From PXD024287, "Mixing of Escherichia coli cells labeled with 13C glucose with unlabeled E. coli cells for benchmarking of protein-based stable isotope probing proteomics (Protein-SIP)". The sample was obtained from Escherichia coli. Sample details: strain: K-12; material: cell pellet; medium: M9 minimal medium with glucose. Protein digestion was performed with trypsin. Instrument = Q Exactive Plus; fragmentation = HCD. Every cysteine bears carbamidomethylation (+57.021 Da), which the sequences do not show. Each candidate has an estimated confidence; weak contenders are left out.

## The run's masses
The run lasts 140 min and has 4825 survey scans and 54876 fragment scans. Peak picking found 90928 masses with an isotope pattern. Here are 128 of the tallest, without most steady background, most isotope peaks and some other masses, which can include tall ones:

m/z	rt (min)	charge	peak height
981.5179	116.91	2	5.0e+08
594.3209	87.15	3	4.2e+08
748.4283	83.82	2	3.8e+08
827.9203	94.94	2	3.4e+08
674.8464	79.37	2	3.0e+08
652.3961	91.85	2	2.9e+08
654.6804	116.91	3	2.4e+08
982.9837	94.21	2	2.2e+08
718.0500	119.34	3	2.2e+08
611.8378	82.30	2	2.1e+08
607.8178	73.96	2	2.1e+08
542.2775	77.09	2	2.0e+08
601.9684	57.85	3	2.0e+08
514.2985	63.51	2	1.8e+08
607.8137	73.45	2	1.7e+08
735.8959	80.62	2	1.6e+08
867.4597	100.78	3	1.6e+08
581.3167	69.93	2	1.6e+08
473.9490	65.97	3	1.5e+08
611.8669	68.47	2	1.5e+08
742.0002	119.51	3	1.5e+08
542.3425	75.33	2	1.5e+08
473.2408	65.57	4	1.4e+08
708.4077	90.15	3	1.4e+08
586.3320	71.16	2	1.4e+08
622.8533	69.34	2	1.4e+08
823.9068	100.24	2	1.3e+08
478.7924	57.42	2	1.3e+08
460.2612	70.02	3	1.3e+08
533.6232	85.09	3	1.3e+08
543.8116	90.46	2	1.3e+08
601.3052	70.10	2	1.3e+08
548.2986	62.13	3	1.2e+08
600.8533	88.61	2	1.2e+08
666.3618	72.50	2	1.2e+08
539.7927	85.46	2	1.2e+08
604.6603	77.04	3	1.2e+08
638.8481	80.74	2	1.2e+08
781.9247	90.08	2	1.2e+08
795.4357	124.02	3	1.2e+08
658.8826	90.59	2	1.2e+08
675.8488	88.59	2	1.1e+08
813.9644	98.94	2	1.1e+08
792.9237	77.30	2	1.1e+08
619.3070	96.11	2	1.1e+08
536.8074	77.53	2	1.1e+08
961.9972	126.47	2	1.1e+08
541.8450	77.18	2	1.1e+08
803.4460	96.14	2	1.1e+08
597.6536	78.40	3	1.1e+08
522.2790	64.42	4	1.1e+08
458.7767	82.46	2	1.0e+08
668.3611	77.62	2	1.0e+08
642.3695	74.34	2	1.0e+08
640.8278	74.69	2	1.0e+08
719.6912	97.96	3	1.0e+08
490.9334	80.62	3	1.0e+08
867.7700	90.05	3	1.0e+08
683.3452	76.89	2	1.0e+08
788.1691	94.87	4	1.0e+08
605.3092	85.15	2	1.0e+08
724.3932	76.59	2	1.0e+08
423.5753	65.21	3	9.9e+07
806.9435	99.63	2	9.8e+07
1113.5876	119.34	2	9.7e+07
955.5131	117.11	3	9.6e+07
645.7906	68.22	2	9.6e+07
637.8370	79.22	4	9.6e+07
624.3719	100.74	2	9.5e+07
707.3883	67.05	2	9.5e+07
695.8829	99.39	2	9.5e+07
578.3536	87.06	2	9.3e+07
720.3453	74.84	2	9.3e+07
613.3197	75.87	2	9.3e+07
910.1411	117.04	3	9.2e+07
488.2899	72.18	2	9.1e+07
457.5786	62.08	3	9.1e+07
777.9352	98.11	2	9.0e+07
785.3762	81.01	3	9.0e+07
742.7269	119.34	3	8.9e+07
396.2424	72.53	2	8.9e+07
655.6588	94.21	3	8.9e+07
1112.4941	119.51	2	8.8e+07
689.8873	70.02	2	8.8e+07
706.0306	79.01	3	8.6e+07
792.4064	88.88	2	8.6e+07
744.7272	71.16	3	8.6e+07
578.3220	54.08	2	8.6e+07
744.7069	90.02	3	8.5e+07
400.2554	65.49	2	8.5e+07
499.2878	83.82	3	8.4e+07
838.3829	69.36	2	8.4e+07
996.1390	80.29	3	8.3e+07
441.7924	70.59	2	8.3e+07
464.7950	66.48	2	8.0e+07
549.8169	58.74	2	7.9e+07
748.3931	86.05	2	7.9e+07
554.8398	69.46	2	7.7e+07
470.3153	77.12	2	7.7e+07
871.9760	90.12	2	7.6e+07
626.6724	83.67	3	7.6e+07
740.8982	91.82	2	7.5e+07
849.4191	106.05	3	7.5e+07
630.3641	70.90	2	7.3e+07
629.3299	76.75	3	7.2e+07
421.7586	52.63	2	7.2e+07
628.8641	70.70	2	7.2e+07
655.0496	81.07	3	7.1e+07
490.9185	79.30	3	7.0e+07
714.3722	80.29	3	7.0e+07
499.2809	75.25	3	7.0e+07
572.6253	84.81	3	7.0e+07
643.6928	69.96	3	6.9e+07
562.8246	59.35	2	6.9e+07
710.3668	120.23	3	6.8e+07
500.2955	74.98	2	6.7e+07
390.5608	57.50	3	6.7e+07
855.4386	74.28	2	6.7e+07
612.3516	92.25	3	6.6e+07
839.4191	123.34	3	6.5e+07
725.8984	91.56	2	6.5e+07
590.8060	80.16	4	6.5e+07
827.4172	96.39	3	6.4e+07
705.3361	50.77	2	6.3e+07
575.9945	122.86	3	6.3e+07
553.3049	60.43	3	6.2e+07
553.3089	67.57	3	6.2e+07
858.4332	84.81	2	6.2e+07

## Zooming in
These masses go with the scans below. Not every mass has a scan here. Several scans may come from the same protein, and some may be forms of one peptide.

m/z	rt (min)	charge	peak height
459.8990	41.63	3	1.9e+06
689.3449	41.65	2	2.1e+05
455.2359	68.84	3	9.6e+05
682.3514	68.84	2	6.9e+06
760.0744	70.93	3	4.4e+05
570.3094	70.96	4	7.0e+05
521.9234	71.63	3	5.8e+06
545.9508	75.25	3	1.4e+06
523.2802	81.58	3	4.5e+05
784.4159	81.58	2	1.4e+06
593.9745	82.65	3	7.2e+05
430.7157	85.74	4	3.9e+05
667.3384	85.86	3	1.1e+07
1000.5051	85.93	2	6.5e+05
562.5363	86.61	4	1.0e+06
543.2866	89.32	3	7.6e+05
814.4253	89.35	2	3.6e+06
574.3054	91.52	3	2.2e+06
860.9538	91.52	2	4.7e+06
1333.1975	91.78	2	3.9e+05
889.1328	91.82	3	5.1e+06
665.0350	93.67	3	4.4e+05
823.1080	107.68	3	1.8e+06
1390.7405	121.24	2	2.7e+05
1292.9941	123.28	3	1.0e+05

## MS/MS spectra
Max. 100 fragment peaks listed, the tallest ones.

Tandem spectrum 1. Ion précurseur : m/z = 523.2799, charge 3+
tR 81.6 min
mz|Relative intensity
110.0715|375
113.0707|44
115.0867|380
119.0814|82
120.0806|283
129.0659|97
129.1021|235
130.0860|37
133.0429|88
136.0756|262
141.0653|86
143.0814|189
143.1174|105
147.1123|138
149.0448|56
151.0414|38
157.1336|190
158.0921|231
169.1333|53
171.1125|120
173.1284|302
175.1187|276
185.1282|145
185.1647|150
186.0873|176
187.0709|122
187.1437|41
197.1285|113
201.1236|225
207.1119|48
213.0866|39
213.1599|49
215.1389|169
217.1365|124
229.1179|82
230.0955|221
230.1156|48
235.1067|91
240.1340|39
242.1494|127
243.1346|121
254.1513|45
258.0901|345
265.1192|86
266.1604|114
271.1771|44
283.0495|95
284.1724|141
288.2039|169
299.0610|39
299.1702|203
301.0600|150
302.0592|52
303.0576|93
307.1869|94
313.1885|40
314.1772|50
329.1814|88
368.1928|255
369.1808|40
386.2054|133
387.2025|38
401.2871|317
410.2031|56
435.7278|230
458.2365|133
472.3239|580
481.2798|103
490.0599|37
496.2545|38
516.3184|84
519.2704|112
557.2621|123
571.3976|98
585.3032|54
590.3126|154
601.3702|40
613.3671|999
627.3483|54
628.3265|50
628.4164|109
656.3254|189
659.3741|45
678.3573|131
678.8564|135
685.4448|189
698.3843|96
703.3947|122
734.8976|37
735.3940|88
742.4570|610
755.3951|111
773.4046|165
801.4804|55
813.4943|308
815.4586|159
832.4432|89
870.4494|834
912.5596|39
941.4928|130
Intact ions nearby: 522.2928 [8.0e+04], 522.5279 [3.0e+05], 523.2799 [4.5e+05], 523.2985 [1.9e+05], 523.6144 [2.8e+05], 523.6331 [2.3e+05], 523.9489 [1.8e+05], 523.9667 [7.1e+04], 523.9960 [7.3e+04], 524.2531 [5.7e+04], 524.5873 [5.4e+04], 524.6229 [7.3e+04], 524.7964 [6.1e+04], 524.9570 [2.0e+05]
First choice: NALSLQAPCPDIIR
Estimated confidence: high, 99%
From: L-fucose mutarotase (fucU, P0AEP0)
Ions assigned:
  133.04 C(cam) immonium
  158.09 a2
  175.12 y1
  186.09 b2
  271.18 a3
  288.20 y2
  299.17 b3
  307.19 y5++
  313.19 LQA internal
  329.18 SLQ internal
  368.19 b4-H2O
  369.18 b4-NH3
  386.21 b4
  387.20 y6++
  401.29 y3
  435.73 y7++
  481.28 b5-H2O
  516.32 y4
  613.37 y5
  627.35 b6
  698.38 b7
  755.40 y6-H2O
  773.40 y6
  870.45 y7
  941.49 y8

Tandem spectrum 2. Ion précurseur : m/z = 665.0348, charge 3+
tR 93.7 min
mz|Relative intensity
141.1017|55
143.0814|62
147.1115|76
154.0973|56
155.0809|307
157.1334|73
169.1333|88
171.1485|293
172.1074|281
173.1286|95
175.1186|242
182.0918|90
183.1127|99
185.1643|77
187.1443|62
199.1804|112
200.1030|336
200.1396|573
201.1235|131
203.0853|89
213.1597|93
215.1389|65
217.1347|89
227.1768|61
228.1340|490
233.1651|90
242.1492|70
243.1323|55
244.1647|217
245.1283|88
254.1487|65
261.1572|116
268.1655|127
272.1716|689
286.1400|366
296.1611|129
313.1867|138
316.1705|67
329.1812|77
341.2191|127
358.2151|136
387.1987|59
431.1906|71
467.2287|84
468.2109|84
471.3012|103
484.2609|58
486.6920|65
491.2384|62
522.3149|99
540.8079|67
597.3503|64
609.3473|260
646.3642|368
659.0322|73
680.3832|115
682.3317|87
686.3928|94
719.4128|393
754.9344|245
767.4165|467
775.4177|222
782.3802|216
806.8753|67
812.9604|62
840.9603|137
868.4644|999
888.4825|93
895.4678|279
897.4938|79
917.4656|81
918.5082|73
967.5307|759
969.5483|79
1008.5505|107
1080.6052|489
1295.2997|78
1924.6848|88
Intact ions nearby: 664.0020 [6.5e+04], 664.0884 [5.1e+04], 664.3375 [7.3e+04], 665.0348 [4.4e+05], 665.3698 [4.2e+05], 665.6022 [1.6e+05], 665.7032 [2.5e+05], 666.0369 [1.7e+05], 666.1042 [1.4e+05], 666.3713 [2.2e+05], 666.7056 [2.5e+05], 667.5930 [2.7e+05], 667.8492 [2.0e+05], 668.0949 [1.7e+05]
First choice: QAIGDAPFLLVTSASHLPR
Estimated confidence: high, 99%
From: Envelope biogenesis factor ElyC (elyC, P0AB02)
Ions assigned:
  172.11 a2
  173.13 VT-CO internal
  175.12 y1
  182.09 b2-H2O
  183.11 VT-H2O internal
  185.16 LV-CO internal
  199.18 LL-CO internal
  200.10 b2
  201.12 VT internal
  213.16 LV internal
  217.13 PF-CO internal
  227.18 LL internal
  233.17 FL-CO internal
  242.15 AIG internal
  245.13 PF internal
  261.16 FL internal
  272.17 y2
  286.14 IGD internal
  296.16 b3-NH3
  313.19 b3
  358.22 PFL internal
  431.19 DAPF internal
  467.23 b5-H2O
  468.21 b5-NH3
  522.31 y4
  540.81 y10++
  597.35 y11++
  609.35 y5
  659.03 precursor-H2O+++
  680.38 y6
  719.41 y13++
  754.93 y14++
  767.42 y7
  782.38 b8-H2O
  840.96 y16++
  868.46 y8
  888.48 y17-H2O++
  895.47 b9-H2O
  897.49 y17++
  967.53 y9
  1008.55 b10-H2O
  1080.61 y10

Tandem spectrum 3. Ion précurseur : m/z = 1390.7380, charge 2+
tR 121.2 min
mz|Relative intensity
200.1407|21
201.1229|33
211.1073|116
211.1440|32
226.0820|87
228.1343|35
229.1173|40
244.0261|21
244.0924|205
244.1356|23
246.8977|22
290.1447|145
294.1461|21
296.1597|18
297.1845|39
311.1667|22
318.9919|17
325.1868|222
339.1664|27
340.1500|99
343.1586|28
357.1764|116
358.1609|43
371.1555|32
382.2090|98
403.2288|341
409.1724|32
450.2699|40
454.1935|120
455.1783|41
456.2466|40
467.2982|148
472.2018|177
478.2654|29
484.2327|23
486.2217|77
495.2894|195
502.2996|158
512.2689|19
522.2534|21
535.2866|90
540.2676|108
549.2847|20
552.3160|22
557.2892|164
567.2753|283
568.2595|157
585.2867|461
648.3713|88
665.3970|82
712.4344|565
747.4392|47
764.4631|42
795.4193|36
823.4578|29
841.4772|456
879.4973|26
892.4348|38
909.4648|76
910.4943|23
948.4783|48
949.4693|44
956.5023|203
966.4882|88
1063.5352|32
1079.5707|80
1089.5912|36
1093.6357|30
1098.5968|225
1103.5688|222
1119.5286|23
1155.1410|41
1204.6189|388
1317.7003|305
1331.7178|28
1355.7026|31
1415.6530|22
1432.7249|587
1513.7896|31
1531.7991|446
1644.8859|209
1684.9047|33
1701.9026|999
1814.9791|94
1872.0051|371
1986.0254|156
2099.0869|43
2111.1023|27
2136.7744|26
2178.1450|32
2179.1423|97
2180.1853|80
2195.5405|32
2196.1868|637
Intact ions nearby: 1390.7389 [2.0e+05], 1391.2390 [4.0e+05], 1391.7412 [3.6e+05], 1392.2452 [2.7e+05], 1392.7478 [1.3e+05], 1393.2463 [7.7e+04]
First choice: EVENLPLNGIGLVDLTFDEPLVLDR
Estimated confidence: high, 99%
From: Sulfate adenylyltransferase subunit 1 (cysN, Q8X7X7)
Ions assigned:
  200.14 NL-CO internal
  201.12 a2
  211.11 b2-H2O
  211.14 LP internal
  226.08 EN-H2O internal
  228.13 NL internal
  229.12 b2
  244.09 EN internal
  290.14 y2
  325.19 NLP internal
  339.17 ENL-H2O internal
  340.15 b3-H2O
  343.16 VEN internal
  357.18 ENL internal
  358.16 b3
  382.21 PLNG internal
  403.23 y3
  454.19 b4-H2O
  455.18 b4-NH3
  456.25 VENL internal
  472.20 b4
  495.29 PLNGI internal
  502.30 y4
  552.32 PLNGIG internal
  557.29 a5
  567.28 b5-H2O
  568.26 b5-NH3
  585.29 b5
  712.43 y6
  795.42 b7
  823.46 y7-H2O
  841.48 y7
  892.43 b8-NH3
  909.46 b8
  948.48 b9-H2O
  949.47 b9-NH3
  956.50 y8
  966.49 b9
  1079.57 b10
  1089.59 y20-H2O++
  1098.60 y20++
  1103.57 y9
  1155.14 y21++
  1204.62 y10
  1317.70 y11
  1331.72 b13-NH3
  1432.72 y12
  1513.79 y13-H2O
  1531.80 y13
  1644.89 y14
  1701.90 y15
  1814.98 y16
  1872.01 y17
  2179.14 y20-NH3
  2196.19 y20

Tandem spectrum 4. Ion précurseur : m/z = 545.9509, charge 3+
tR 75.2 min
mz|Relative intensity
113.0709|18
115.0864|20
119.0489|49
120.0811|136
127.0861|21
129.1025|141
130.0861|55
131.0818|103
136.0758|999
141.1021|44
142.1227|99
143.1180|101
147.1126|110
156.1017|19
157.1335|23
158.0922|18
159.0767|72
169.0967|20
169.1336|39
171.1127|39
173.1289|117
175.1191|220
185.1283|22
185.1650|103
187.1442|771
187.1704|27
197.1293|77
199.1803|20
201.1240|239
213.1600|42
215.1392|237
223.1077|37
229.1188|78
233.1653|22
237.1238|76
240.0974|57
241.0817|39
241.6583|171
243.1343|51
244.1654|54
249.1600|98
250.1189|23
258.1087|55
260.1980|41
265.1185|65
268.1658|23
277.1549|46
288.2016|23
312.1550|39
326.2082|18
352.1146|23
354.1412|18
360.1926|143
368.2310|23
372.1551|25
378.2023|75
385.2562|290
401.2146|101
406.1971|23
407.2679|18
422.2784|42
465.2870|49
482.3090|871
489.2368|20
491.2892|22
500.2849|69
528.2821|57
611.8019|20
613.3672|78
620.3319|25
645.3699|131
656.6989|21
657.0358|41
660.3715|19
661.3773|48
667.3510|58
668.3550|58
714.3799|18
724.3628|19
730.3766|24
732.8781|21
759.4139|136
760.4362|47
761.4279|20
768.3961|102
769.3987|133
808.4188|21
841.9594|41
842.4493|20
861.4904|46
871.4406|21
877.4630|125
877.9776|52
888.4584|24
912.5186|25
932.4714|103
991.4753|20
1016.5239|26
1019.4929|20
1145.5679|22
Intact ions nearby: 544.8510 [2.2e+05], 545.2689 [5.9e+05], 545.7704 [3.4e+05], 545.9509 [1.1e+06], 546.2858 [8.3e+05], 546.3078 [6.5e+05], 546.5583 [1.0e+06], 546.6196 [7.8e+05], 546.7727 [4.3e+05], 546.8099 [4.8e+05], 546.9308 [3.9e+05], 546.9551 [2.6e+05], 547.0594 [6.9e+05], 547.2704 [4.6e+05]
First choice: ITYLEQENYPPLR
Estimated confidence: high, 99%
From: 3-phosphoshikimate 1-carboxyvinyltransferase (aroA, P0A6D4)
Ions assigned:
  136.08 Y immonium
  158.09 y1-NH3
  175.12 y1
  187.14 a2
  197.13 b2-H2O
  215.14 b2
  237.12 TY-CO internal
  240.10 EQ-H2O internal
  241.66 y4++
  243.13 LE internal
  249.16 YL-CO internal
  258.11 EQ internal
  265.12 TY internal
  277.15 YL internal
  288.20 y2
  360.19 b3-H2O
  368.23 y3-NH3
  378.20 b3
  385.26 y3
  406.20 YLE internal
  465.29 y4-NH3
  482.31 y4
  491.29 b4
  620.33 b5
  645.37 y5
  730.38 b6-H2O
  759.41 y6
  888.46 y7
  991.48 b8
  1016.52 y8
  1145.57 y9
Likely interfering peptide: TITIAELRDEKGELLVPER (4+), giving y3 401.21, y4 500.28, y5 613.37, y8 912.52

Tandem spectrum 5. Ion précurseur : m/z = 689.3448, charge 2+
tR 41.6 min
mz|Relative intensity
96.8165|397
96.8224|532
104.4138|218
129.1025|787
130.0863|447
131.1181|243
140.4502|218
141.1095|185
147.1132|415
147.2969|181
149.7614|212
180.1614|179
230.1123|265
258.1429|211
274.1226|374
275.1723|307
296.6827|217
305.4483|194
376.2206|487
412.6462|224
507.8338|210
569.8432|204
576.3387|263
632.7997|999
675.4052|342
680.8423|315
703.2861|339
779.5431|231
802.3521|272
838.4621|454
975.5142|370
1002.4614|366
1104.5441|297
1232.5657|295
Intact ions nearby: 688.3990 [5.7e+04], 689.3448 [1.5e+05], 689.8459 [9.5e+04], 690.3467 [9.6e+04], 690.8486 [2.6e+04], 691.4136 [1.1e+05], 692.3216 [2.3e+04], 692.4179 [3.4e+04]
First choice: ICEHYVTVTQK
Estimated confidence: high, 99%
From: 2-dehydro-3-deoxyphosphooctonate aldolase (kdsA, Q8XDE7)
Ions assigned:
  129.10 y1-H2O
  130.09 y1-NH3
  147.11 y1
  230.11 TQ internal
  258.14 y2-NH3
  274.12 b2
  275.17 y2
  376.22 y3
  576.34 y5
  632.80 y10++
  675.41 y6
  680.84 precursor-NH3++
  703.29 b5
  802.35 b6
  838.46 y7
  975.51 y8
  1002.46 b8

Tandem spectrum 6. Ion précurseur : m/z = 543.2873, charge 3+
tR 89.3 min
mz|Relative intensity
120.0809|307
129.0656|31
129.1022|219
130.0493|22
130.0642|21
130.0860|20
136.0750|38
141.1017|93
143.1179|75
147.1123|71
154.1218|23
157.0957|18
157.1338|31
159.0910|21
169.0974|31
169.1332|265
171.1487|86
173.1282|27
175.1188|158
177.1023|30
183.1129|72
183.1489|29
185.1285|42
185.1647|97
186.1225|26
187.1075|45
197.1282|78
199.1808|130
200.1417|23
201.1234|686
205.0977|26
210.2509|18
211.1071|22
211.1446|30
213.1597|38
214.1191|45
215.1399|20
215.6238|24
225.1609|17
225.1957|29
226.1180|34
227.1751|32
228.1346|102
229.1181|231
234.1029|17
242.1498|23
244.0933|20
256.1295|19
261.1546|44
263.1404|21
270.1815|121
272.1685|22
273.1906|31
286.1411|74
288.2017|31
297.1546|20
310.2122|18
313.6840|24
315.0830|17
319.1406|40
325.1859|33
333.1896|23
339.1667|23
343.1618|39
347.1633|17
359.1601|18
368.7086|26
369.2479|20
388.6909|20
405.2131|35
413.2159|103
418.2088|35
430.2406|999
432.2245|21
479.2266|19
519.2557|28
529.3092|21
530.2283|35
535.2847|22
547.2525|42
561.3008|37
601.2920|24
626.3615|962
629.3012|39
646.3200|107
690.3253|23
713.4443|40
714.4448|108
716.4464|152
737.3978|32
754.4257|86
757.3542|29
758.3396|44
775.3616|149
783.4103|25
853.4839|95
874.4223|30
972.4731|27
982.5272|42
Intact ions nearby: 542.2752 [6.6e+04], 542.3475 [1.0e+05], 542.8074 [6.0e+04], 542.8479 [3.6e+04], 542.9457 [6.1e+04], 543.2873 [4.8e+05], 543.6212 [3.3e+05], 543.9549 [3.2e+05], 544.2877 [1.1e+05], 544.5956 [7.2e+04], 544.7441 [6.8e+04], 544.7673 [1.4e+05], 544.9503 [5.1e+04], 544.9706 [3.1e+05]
First choice: DLGFNVEVQPVPGTR
Estimated confidence: high, 99%
From: Acetylornithine deacetylase (argE, P23908)
Ions assigned:
  120.08 F immonium
  169.13 PV-CO internal
  175.12 y1
  177.10 GF-CO internal
  186.12 NV-CO internal
  197.13 PV internal
  201.12 a2
  205.10 GF internal
  211.11 b2-H2O
  214.12 NV internal
  215.62 y4++
  226.12 QP internal
  228.13 VQ internal
  229.12 b2
  256.13 PGT internal
  286.14 b3
  313.68 y6++
  319.14 GFN internal
  325.19 VQP internal
  333.19 y3
  343.16 NVE internal
  368.71 y7-H2O++
  413.22 y4-NH3
  418.21 GFNV internal
  430.24 y4
  432.22 LGFN internal
  519.26 a5
  529.31 y5
  530.23 b5-NH3
  547.25 b5
  626.36 y6
  646.32 b6
  737.40 y7-NH3
  754.43 y7
  757.35 b7-H2O
  758.34 b7-NH3
  775.36 b7
  853.48 y8
  874.42 b8
  982.53 y9

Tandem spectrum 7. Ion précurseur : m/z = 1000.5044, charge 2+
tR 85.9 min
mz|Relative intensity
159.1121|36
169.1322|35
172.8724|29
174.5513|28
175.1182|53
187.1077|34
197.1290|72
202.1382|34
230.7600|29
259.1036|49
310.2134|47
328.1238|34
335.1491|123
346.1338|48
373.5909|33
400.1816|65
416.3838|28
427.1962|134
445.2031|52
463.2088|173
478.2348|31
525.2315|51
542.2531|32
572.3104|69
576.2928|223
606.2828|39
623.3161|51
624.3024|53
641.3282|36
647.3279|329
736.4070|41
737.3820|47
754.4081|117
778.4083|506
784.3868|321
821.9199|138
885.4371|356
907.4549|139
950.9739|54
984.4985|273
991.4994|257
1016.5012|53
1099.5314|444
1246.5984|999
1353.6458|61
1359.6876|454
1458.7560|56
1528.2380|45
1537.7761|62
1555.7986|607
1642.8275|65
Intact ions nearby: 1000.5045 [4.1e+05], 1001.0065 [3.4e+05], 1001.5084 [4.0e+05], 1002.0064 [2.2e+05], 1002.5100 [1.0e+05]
First choice: VSGNSPVIFDVTHALQCR
Estimated confidence: high, 99%
From: 2-dehydro-3-deoxyphosphooctonate aldolase (kdsA, Q8XDE7)
Ions assigned:
  159.11 a2
  169.13 PV-CO internal
  175.12 y1
  187.11 b2
  197.13 PV internal
  259.10 SGN internal
  310.21 PVI internal
  335.15 y2
  346.13 SGNS internal
  427.20 b5-H2O
  445.20 b5
  463.21 y3
  525.23 b6-NH3
  542.25 b6
  572.31 PVIFD internal
  576.29 y4
  623.32 b7-H2O
  624.30 b7-NH3
  641.33 b7
  647.33 y5
  736.41 b8-H2O
  737.38 b8-NH3
  754.41 b8
  778.41 y13++
  784.39 y6
  821.92 y14++
  885.44 y7
  907.45 y16++
  950.97 y17++
  984.50 y8
  991.50 precursor-H2O++
  1016.50 b10
  1099.53 y9
  1246.60 y10
  1359.69 y11
  1458.76 y12
  1537.78 b15
  1555.80 y13
  1642.83 y14

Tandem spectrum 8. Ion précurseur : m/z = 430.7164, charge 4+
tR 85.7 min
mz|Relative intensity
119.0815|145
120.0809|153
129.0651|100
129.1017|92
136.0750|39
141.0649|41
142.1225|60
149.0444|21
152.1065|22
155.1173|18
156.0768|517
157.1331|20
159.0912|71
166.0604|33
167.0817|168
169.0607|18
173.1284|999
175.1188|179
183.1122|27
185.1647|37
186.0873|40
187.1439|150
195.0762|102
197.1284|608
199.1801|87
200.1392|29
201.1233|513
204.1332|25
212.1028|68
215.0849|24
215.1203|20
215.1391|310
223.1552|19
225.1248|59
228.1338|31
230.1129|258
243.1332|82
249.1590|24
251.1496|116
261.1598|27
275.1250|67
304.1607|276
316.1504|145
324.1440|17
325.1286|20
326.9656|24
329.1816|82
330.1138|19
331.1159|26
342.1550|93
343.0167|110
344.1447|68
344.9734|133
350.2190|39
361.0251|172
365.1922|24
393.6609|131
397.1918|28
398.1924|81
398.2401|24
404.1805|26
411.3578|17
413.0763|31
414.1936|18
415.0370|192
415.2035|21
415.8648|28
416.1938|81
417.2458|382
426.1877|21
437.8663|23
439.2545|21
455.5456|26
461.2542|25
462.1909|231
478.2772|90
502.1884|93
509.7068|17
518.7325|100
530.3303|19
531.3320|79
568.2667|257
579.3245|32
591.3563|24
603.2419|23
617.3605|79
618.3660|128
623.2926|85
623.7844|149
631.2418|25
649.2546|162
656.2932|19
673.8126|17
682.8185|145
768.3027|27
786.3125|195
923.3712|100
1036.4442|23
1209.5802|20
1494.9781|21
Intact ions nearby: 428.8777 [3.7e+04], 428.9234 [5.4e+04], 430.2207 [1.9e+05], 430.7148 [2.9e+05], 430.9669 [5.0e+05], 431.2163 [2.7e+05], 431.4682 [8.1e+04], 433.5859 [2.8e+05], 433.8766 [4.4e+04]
First choice: ELITQVIHHFCWH
Estimated confidence: high, 99%
From: Acetylornithine deacetylase (argE, P23908)
Ions assigned:
  120.08 F immonium
  156.08 y1
  159.09 W immonium
  215.14 a2
  225.12 b2-H2O
  243.13 b2
  324.14 y2-H2O
  325.13 y4++
  329.18 TQV internal
  342.16 y2
  350.22 VIH internal
  393.66 y5++
  439.25 b4-H2O
  455.55 y10+++
  462.19 y6++
  478.28 QVIH internal
  502.19 y3
  518.73 y7++
  568.27 y8++
  623.78 y9-NH3++
  631.24 y4-H2O
  649.25 y4
  673.81 y10-H2O++
  682.82 y10++
  786.31 y5
  923.37 y6
  1036.44 y7

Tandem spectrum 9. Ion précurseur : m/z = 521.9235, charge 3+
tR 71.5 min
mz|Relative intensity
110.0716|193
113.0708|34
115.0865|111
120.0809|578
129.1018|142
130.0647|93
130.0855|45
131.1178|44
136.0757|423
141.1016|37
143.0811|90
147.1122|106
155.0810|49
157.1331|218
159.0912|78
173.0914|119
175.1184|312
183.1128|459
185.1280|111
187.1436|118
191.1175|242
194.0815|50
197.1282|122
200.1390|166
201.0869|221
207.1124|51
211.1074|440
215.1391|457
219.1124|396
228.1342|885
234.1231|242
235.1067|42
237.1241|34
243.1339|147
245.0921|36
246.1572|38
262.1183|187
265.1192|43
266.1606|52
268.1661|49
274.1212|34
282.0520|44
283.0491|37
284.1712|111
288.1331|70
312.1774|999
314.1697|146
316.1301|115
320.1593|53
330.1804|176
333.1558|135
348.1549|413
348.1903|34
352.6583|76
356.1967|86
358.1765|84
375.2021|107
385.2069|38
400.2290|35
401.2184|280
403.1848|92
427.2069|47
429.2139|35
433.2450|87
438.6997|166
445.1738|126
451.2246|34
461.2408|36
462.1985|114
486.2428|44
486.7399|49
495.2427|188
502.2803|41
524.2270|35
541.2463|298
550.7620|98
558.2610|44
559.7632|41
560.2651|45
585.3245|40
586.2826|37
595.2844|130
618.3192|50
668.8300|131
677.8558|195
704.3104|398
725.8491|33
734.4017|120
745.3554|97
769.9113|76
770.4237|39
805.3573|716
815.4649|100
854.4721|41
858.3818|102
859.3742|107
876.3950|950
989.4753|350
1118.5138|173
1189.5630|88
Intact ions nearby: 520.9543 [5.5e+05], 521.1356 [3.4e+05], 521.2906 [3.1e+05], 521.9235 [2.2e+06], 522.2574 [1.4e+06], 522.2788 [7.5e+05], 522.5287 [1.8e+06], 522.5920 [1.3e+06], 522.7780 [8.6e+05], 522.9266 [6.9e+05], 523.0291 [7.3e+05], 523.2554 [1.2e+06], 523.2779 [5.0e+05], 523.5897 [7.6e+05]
First choice: LNFAEIATYNDHR
Estimated confidence: high, 99%
From: 3-phosphoshikimate 1-carboxyvinyltransferase (aroA, P0A6D4)
Ions assigned:
  110.07 H immonium
  120.08 F immonium
  136.08 Y immonium
  155.08 AT-H2O internal
  157.13 IA-CO internal
  173.09 AT internal
  175.12 y1
  185.13 IA internal
  191.12 FA-CO internal
  200.14 a2
  201.09 AE internal
  211.11 b2-NH3
  215.14 EI-CO internal
  219.11 FA internal
  228.13 b2
  237.12 TY-CO internal
  243.13 EI internal
  262.12 y4-H2O++
  265.12 TY internal
  312.18 y2
  314.17 AEI internal
  333.16 NFA internal
  348.15 FAE internal
  352.66 y5++
  358.18 b3-NH3
  375.20 b3
  385.21 AEIA internal
  403.18 y6++
  427.21 y3
  429.21 b4-NH3
  438.70 y7++
  461.24 FAEI internal
  462.20 NFAE internal
  486.24 y8-H2O++
  486.74 y8-H2O++ isotope
  495.24 y8++
  541.25 y4
  550.76 y9-H2O++
  558.26 b5-NH3
  559.76 y9++
  560.27 y9++ isotope
  586.28 y10-H2O++
  595.28 y10++
  704.31 y5
  805.36 y6
  858.38 y7-H2O
  859.37 y7-NH3
  876.40 y7
  989.48 y8
  1118.51 y9
  1189.56 y10

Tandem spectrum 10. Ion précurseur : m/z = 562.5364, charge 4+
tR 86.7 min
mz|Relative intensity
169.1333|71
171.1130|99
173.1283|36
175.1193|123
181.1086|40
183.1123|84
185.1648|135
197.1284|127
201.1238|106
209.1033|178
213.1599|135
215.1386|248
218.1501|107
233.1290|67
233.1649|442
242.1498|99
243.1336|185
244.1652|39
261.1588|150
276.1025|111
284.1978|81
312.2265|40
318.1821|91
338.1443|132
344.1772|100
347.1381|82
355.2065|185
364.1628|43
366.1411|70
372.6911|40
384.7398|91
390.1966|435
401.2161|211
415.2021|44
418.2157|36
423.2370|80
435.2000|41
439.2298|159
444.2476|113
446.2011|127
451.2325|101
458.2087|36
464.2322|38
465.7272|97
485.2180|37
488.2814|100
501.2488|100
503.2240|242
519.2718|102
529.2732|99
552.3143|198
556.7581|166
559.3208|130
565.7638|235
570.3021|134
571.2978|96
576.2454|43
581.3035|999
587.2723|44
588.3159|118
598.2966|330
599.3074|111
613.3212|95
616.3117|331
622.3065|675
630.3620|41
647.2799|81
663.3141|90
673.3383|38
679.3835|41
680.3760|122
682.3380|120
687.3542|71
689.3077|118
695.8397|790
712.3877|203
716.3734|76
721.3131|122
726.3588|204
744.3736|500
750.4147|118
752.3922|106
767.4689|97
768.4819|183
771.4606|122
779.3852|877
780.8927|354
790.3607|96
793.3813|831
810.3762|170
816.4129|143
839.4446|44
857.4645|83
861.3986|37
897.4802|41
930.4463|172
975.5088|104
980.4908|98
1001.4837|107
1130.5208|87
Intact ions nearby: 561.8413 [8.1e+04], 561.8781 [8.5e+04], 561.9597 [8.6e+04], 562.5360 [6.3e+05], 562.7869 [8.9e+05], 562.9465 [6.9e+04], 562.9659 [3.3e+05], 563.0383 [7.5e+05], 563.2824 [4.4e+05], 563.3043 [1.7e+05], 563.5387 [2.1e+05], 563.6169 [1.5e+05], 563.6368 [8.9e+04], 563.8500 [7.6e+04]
First choice: AGM[+15.9949]AVGLAGLFIEAHPDPEHAK
Estimated confidence: high, 99%
From: 2-dehydro-3-deoxyphosphooctonate aldolase (kdsA, Q8XDE7)
Ions assigned:
  171.11 AV internal
  181.11 AH-CO internal
  201.12 y2-NH3
  209.10 AH internal
  215.14 IE-CO internal
  218.15 y2
  233.16 LF-CO internal
  242.15 GLA internal
  243.13 IE internal
  261.16 LF internal
  276.10 b3
  318.18 GLF internal
  338.14 EAH internal
  347.14 b4
  355.21 y3
  364.16 PEH internal
  415.20 y11+++
  435.20 EAHP internal
  439.23 b6-CH4SO
  446.20 b5
  451.23 IEAH internal
  464.23 y12+++
  465.73 y8++
  485.22 b6-H2O
  501.25 y9++
  503.22 b6
  552.31 b7-CH4SO
  556.76 y10-H2O++
  565.76 y10++
  581.30 y5
  588.32 a7
  598.30 b7-H2O
  616.31 b7
  622.31 y11++
  647.28 PDPEHA internal
  680.38 b9-CH4SO
  687.35 b8
  695.84 y12++
  716.37 a9
  726.36 b9-H2O
  744.37 b9
  752.39 y13++
  780.89 y14++
  793.38 y7
  816.41 y15++
  839.44 b10-H2O
  857.46 b10
  930.45 y8
  1001.48 y9
  1130.52 y10
Likely interfering peptide: VLVVDGEPVPYCLAR (3+), giving y1 175.12, b2 213.16, b3 312.23, y4 519.27, y5 682.34, b7 712.39, y6 779.39, y8 975.51

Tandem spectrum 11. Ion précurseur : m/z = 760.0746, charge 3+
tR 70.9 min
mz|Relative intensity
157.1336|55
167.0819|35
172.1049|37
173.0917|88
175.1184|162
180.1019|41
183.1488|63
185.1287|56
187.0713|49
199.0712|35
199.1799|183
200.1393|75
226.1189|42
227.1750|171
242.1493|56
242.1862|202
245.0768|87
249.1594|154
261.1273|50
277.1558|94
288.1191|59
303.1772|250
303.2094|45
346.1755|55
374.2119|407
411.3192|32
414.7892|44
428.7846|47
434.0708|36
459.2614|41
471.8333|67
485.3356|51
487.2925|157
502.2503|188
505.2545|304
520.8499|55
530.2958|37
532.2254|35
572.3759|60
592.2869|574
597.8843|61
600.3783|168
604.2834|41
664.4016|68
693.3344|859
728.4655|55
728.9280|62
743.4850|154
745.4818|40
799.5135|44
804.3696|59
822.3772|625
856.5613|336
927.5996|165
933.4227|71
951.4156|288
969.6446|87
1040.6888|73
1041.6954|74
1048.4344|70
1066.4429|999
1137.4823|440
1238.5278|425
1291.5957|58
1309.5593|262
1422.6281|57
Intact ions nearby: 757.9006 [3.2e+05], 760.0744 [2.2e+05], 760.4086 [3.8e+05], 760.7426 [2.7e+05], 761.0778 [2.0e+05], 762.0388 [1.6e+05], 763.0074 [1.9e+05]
First choice: LKKPLYILATADEETSMAGAR
Estimated confidence: high, 99%
From: Acetylornithine deacetylase (argE, P23908)
Ions assigned:
  157.13 LA-CO internal
  173.09 AT internal
  175.12 y1
  185.13 LA internal
  187.07 AD internal
  199.18 IL-CO internal
  227.18 IL internal
  242.19 b2
  245.08 DE internal
  249.16 LY-CO internal
  277.16 LY internal
  288.12 TAD internal
  303.18 y3
  374.21 y4
  428.78 b7++
  485.34 b8++
  487.29 PLYI internal
  505.25 y5
  520.85 b9++
  592.29 y6
  597.88 b11-H2O++
  600.38 PLYIL internal
  664.40 b12++
  693.33 y7
  728.93 b13++
  743.49 b6
  804.37 y8-H2O
  822.38 y8
  856.56 b7
  933.42 y9-H2O
  951.42 y9
  969.64 b8
  1040.69 b9
  1041.70 b9 isotope
  1048.43 y10-H2O
  1066.44 y10
  1137.48 y11
  1238.53 y12
  1309.56 y13
  1422.63 y14

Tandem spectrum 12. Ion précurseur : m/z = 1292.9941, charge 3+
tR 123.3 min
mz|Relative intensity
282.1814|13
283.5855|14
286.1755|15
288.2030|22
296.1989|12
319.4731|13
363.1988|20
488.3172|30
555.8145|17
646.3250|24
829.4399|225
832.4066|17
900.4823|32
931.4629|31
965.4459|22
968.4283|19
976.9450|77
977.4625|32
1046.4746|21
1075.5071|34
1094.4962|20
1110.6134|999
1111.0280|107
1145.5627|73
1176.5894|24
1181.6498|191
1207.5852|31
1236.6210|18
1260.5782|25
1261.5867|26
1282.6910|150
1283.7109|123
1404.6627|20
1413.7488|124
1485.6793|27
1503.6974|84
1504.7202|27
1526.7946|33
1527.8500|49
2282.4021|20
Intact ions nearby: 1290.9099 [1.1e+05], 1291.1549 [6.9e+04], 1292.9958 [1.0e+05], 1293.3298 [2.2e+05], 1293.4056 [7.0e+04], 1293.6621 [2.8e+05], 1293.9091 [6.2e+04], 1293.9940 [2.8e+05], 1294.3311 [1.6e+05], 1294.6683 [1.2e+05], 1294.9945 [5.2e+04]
First choice: LQGGFTGGNVDVDGSVSSQFLTALLMTAPLAPEDTVIR
Estimated confidence: fairly high, 90%
From: 3-phosphoshikimate 1-carboxyvinyltransferase (aroA, P0A6D4)
Ions assigned:
  282.18 APL internal
  286.18 LTA internal
  288.20 y2
  488.32 y4
  555.81 y10++
  829.44 y7
  832.41 b9
  900.48 y8
  931.46 b10
  1046.47 b11
  1110.61 y10
  1145.56 b12
  1181.65 y11
  1260.58 b13
  1261.59 b13 isotope
  1282.69 y12
  1404.66 b15
  1413.75 y13
  1485.68 b16-H2O
  1503.70 b16
  1526.79 y14

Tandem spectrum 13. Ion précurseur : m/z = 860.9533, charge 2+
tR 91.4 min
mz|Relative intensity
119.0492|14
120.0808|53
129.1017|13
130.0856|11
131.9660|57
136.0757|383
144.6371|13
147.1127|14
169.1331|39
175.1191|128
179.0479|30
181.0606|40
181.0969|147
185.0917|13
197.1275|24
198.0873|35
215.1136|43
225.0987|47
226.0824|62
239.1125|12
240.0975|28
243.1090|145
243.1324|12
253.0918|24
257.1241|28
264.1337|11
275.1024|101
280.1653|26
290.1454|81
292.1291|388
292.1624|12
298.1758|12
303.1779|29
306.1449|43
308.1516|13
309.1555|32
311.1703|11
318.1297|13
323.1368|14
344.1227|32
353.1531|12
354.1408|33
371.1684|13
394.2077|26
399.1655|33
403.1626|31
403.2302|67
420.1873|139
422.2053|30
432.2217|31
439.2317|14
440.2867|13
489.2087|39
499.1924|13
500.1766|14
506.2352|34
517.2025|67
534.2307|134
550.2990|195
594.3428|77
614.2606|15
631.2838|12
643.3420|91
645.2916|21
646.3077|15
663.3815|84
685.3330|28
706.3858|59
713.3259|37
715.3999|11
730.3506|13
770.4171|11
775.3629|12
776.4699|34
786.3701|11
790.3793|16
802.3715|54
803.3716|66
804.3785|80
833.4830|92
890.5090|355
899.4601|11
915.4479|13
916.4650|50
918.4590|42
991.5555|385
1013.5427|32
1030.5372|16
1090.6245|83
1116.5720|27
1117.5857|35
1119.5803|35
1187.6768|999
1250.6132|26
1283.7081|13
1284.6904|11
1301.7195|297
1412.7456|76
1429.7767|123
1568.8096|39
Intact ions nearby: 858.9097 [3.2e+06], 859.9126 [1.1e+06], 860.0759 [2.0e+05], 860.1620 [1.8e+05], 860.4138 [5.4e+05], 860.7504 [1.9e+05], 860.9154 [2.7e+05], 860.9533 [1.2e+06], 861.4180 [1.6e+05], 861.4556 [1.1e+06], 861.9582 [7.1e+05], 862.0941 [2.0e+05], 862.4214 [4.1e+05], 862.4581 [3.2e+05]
First choice: YQQNPVTGGLIFIDR
Estimated confidence: high, 99%
From: Sulfate adenylyltransferase subunit 1 (cysN, Q8X7X7)
Ions assigned:
  120.08 F immonium
  136.08 Y immonium
  169.13 PV-CO internal
  175.12 y1
  197.13 PV internal
  215.11 QN-CO internal
  243.11 QN internal
  257.12 QQ internal
  264.13 a2
  275.10 b2-NH3
  280.17 PVT-H2O internal
  290.15 y2
  292.13 b2
  298.18 PVT internal
  311.17 NPV internal
  371.17 QQN internal
  403.16 b3-NH3
  403.23 y3
  420.19 b3
  439.23 QNPV internal
  506.24 a4
  517.20 b4-NH3
  534.23 b4
  550.30 y4
  594.34 y11++
  614.26 b5-NH3
  631.28 b5
  663.38 y5
  706.39 y13-H2O++
  713.33 b6-NH3
  715.40 y13++
  730.35 b6
  770.42 y14-H2O++
  776.47 y6
  833.48 y7
  890.51 y8
  991.56 y9
  1090.62 y10
  1187.68 y11
  1283.71 y12-H2O
  1284.69 y12-NH3
  1301.72 y12
  1412.75 y13-NH3
  1429.78 y13

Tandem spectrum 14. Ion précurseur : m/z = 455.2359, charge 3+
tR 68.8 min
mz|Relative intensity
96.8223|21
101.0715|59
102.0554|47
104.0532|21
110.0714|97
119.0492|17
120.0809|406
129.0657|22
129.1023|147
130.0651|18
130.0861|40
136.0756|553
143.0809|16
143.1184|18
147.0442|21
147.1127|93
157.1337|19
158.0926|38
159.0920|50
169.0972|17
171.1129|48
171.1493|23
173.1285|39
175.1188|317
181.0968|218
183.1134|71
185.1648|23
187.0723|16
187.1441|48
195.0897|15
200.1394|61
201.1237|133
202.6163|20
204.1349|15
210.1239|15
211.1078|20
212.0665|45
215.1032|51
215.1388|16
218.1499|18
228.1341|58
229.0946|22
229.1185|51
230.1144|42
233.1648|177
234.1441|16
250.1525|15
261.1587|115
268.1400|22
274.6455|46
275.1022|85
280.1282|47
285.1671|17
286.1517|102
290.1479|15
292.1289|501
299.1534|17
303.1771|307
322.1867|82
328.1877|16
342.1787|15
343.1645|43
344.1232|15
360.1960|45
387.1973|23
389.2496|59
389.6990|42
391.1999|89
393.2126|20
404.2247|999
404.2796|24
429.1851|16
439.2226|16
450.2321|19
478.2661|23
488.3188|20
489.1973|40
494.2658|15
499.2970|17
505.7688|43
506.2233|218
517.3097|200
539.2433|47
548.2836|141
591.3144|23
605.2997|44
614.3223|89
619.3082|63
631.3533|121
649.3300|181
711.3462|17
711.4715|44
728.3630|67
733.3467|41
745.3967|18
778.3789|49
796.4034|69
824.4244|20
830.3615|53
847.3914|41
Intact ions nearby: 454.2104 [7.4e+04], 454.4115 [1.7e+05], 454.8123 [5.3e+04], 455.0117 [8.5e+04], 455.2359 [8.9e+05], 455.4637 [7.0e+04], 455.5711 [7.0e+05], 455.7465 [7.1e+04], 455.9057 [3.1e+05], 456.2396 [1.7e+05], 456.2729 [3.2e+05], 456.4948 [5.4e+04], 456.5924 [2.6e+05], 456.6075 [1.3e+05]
First choice: YQVDINNLTQR
Estimated confidence: high, 99%
From: Sulfate adenylyltransferase subunit 1 (cysN, Q8X7X7)
Ions assigned:
  101.07 Q immonium
  136.08 Y immonium
  158.09 y1-NH3
  175.12 y1
  187.14 LT-CO internal
  200.14 QV-CO internal
  201.12 DI-CO internal
  202.62 y3++
  215.10 VD internal
  215.14 LT internal
  228.13 QV internal
  229.09 NN internal
  229.12 DI internal
  230.11 TQ internal
  250.15 y4-H2O++
  275.10 b2-NH3
  285.17 y2-H2O
  286.15 y2-NH3
  292.13 b2
  303.18 y2
  328.19 VDI internal
  342.18 INN internal
  387.20 y3-NH3
  391.20 b3
  404.22 y3
  489.20 b4-NH3
  499.30 y4-H2O
  506.22 b4
  517.31 y4
  591.31 a5
  614.32 y5-NH3
  619.31 b5
  631.35 y5
  728.36 y6-NH3
  733.35 b6
  745.40 y6
  830.36 b7-NH3
  847.39 b7

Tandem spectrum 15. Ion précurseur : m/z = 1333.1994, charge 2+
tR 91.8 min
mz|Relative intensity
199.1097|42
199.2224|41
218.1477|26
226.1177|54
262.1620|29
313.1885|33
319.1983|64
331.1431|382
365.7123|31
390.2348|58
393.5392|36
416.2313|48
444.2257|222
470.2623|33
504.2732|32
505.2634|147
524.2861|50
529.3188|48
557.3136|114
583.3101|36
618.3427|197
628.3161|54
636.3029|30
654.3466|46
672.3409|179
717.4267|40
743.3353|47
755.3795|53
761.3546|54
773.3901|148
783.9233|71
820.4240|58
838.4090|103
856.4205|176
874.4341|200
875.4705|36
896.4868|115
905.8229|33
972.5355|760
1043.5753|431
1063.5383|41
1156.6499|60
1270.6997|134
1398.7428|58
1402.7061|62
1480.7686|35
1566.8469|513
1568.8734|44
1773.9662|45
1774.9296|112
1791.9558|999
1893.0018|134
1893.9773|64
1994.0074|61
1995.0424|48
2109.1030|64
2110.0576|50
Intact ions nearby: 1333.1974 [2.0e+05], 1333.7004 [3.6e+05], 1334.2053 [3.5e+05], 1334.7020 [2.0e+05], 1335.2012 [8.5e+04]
First choice: MAQILDTTPQPAQNIAPSAVIDATAK
Estimated confidence: high, 99%
From: UDP-3-O-(3-hydroxymyristoyl)glucosamine N-acyltransferase (lpxD, P65323)
Ions assigned:
  199.11 TP internal
  218.15 y2
  226.12 PQ internal
  313.19 AQI internal
  319.20 y3
  331.14 b3
  390.23 y4
  416.23 a4
  444.23 b4
  470.26 QILD internal
  505.26 y5
  524.29 PAQNI internal
  529.32 a5
  557.31 b5
  583.31 PSAVID internal
  618.34 y6
  672.34 b6
  717.43 y7
  755.38 b7-H2O
  773.39 b7
  783.92 y16++
  856.42 b8-H2O
  874.43 b8
  875.47 y9
  896.49 y18++
  972.54 y10
  1043.58 y11
  1156.65 y12
  1270.70 y13
  1398.74 y14
  1566.85 y16
  1773.97 y18-H2O
  1774.93 y18-NH3
  1791.96 y18
  1893.00 y19
  2109.10 y21

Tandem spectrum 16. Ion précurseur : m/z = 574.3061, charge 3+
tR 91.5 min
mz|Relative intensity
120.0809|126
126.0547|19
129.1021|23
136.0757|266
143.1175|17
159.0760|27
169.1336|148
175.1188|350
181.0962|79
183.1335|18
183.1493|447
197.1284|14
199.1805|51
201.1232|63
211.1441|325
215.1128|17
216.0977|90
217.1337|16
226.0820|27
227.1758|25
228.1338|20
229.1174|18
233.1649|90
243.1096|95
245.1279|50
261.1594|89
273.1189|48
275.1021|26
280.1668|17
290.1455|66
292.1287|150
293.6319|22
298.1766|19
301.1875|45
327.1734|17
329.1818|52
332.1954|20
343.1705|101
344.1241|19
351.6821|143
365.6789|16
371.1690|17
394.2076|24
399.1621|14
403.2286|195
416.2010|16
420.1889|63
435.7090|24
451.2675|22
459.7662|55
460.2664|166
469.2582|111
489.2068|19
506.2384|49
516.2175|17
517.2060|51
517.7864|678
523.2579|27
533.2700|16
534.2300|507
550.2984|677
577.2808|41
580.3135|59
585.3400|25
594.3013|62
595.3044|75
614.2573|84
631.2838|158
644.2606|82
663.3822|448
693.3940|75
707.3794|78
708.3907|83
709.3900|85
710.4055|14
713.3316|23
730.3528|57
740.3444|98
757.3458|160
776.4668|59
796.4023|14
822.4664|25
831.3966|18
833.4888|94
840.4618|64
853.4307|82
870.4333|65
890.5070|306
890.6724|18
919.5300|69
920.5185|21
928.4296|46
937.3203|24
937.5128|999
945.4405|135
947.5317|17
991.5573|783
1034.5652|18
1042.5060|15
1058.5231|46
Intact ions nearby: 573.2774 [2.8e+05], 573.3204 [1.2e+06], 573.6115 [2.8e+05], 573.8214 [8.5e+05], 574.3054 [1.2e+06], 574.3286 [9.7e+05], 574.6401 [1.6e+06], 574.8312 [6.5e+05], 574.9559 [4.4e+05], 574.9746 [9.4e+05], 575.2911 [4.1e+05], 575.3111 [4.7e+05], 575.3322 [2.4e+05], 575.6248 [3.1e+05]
Same neutral mass as scan 13, in a different charge state and at about the same time. Recurring here: scan 13's y2, y3, y4, y5, y6, y7, y8 and y9.
First choice: YQQNPVTGGLIFIDR
Estimated confidence: high, 99%
From: Sulfate adenylyltransferase subunit 1 (cysN, Q8X7X7)
Ions assigned:
  120.08 F immonium
  136.08 Y immonium
  159.08 TG internal
  169.13 PV-CO internal
  175.12 y1
  197.13 PV internal
  199.18 LI-CO internal
  201.12 VT internal
  215.11 QN-CO internal
  216.10 TGG internal
  227.18 LI internal
  228.13 GGL internal
  229.12 ID internal
  233.16 IF-CO internal
  243.11 QN internal
  261.16 IF internal
  273.12 y2-NH3
  275.10 b2-NH3
  280.17 PVT-H2O internal
  290.15 y2
  292.13 b2
  298.18 PVT internal
  329.18 TGGL internal
  332.20 y5++
  371.17 QQN internal
  403.23 y3
  420.19 b3
  506.24 a4
  516.22 b4-H2O
  517.21 b4-NH3
  533.27 y4-NH3
  534.23 b4
  550.30 y4
  585.34 y11-H2O++
  614.26 b5-NH3
  631.28 b5
  663.38 y5
  713.33 b6-NH3
  730.35 b6
  776.47 y6
  831.40 b7
  833.49 y7
  890.51 y8
  945.44 b9
  991.56 y9
  1058.52 b10
Likely interfering peptide: DRGEDALIIYDDLSK (3+), giving y5 577.28, b6 644.26, y6 740.34, b7 757.35, y7 853.43, b8 870.43

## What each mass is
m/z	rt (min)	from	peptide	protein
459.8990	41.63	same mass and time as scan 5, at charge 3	ICEHYVTVTQK	kdsA
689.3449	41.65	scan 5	ICEHYVTVTQK	kdsA
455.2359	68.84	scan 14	YQVDINNLTQR	cysN
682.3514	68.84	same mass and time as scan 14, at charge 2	YQVDINNLTQR	cysN
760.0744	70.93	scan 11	LKKPLYILATADEETSMAGAR	argE
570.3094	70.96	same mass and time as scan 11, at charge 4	LKKPLYILATADEETSMAGAR	argE
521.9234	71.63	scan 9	LNFAEIATYNDHR	aroA
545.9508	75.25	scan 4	ITYLEQENYPPLR	aroA
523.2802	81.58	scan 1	NALSLQAPCPDIIR	fucU
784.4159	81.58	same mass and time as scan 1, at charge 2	NALSLQAPCPDIIR	fucU
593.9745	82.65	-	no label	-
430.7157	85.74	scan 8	ELITQVIHHFCWH	argE
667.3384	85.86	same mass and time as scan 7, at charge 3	VSGNSPVIFDVTHALQCR	kdsA
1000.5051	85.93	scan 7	VSGNSPVIFDVTHALQCR	kdsA
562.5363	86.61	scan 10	AGM[+15.9949]AVGLAGLFIEAHPDPEHAK	kdsA
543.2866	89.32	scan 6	DLGFNVEVQPVPGTR	argE
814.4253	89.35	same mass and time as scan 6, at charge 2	DLGFNVEVQPVPGTR	argE
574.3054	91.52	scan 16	YQQNPVTGGLIFIDR	cysN
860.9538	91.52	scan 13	YQQNPVTGGLIFIDR	cysN
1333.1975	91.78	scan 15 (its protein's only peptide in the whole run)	MAQILDTTPQPAQNIAPSAVIDATAK	lpxD (rests on one peptide)
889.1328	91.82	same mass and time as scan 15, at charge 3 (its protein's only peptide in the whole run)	MAQILDTTPQPAQNIAPSAVIDATAK	lpxD (rests on one peptide)
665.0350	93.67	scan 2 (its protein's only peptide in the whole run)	QAIGDAPFLLVTSASHLPR	elyC (rests on one peptide)
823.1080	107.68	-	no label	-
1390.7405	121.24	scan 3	EVENLPLNGIGLVDLTFDEPLVLDR	cysN
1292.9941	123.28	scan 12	LQGGFTGGNVDVDGSVSSQFLTALLMTAPLAPEDTVIR	aroA

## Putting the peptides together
- Scans 3, 13, 14 and 16: 3 peptides of Sulfate adenylyltransferase subunit 1 (cysN, Q8X7X7). These scans cover residues 373-423 of its 475 residues.
- Scans 4, 9 and 12: 3 peptides of 3-phosphoshikimate 1-carboxyvinyltransferase (aroA, P0A6D4). These scans cover residues 140-190 and 374-386 of its 427 residues.
- Scans 5, 7 and 10: 3 peptides of 2-dehydro-3-deoxyphosphooctonate aldolase (kdsA, Q8XDE7). These scans cover residues 37-47, 190-207 and 227-248 of its 284 residues.
- Scans 6, 8 and 11: 3 peptides of Acetylornithine deacetylase (argE, P23908). These scans cover residues 45-59, 132-152 and 371-383 of its 383 residues.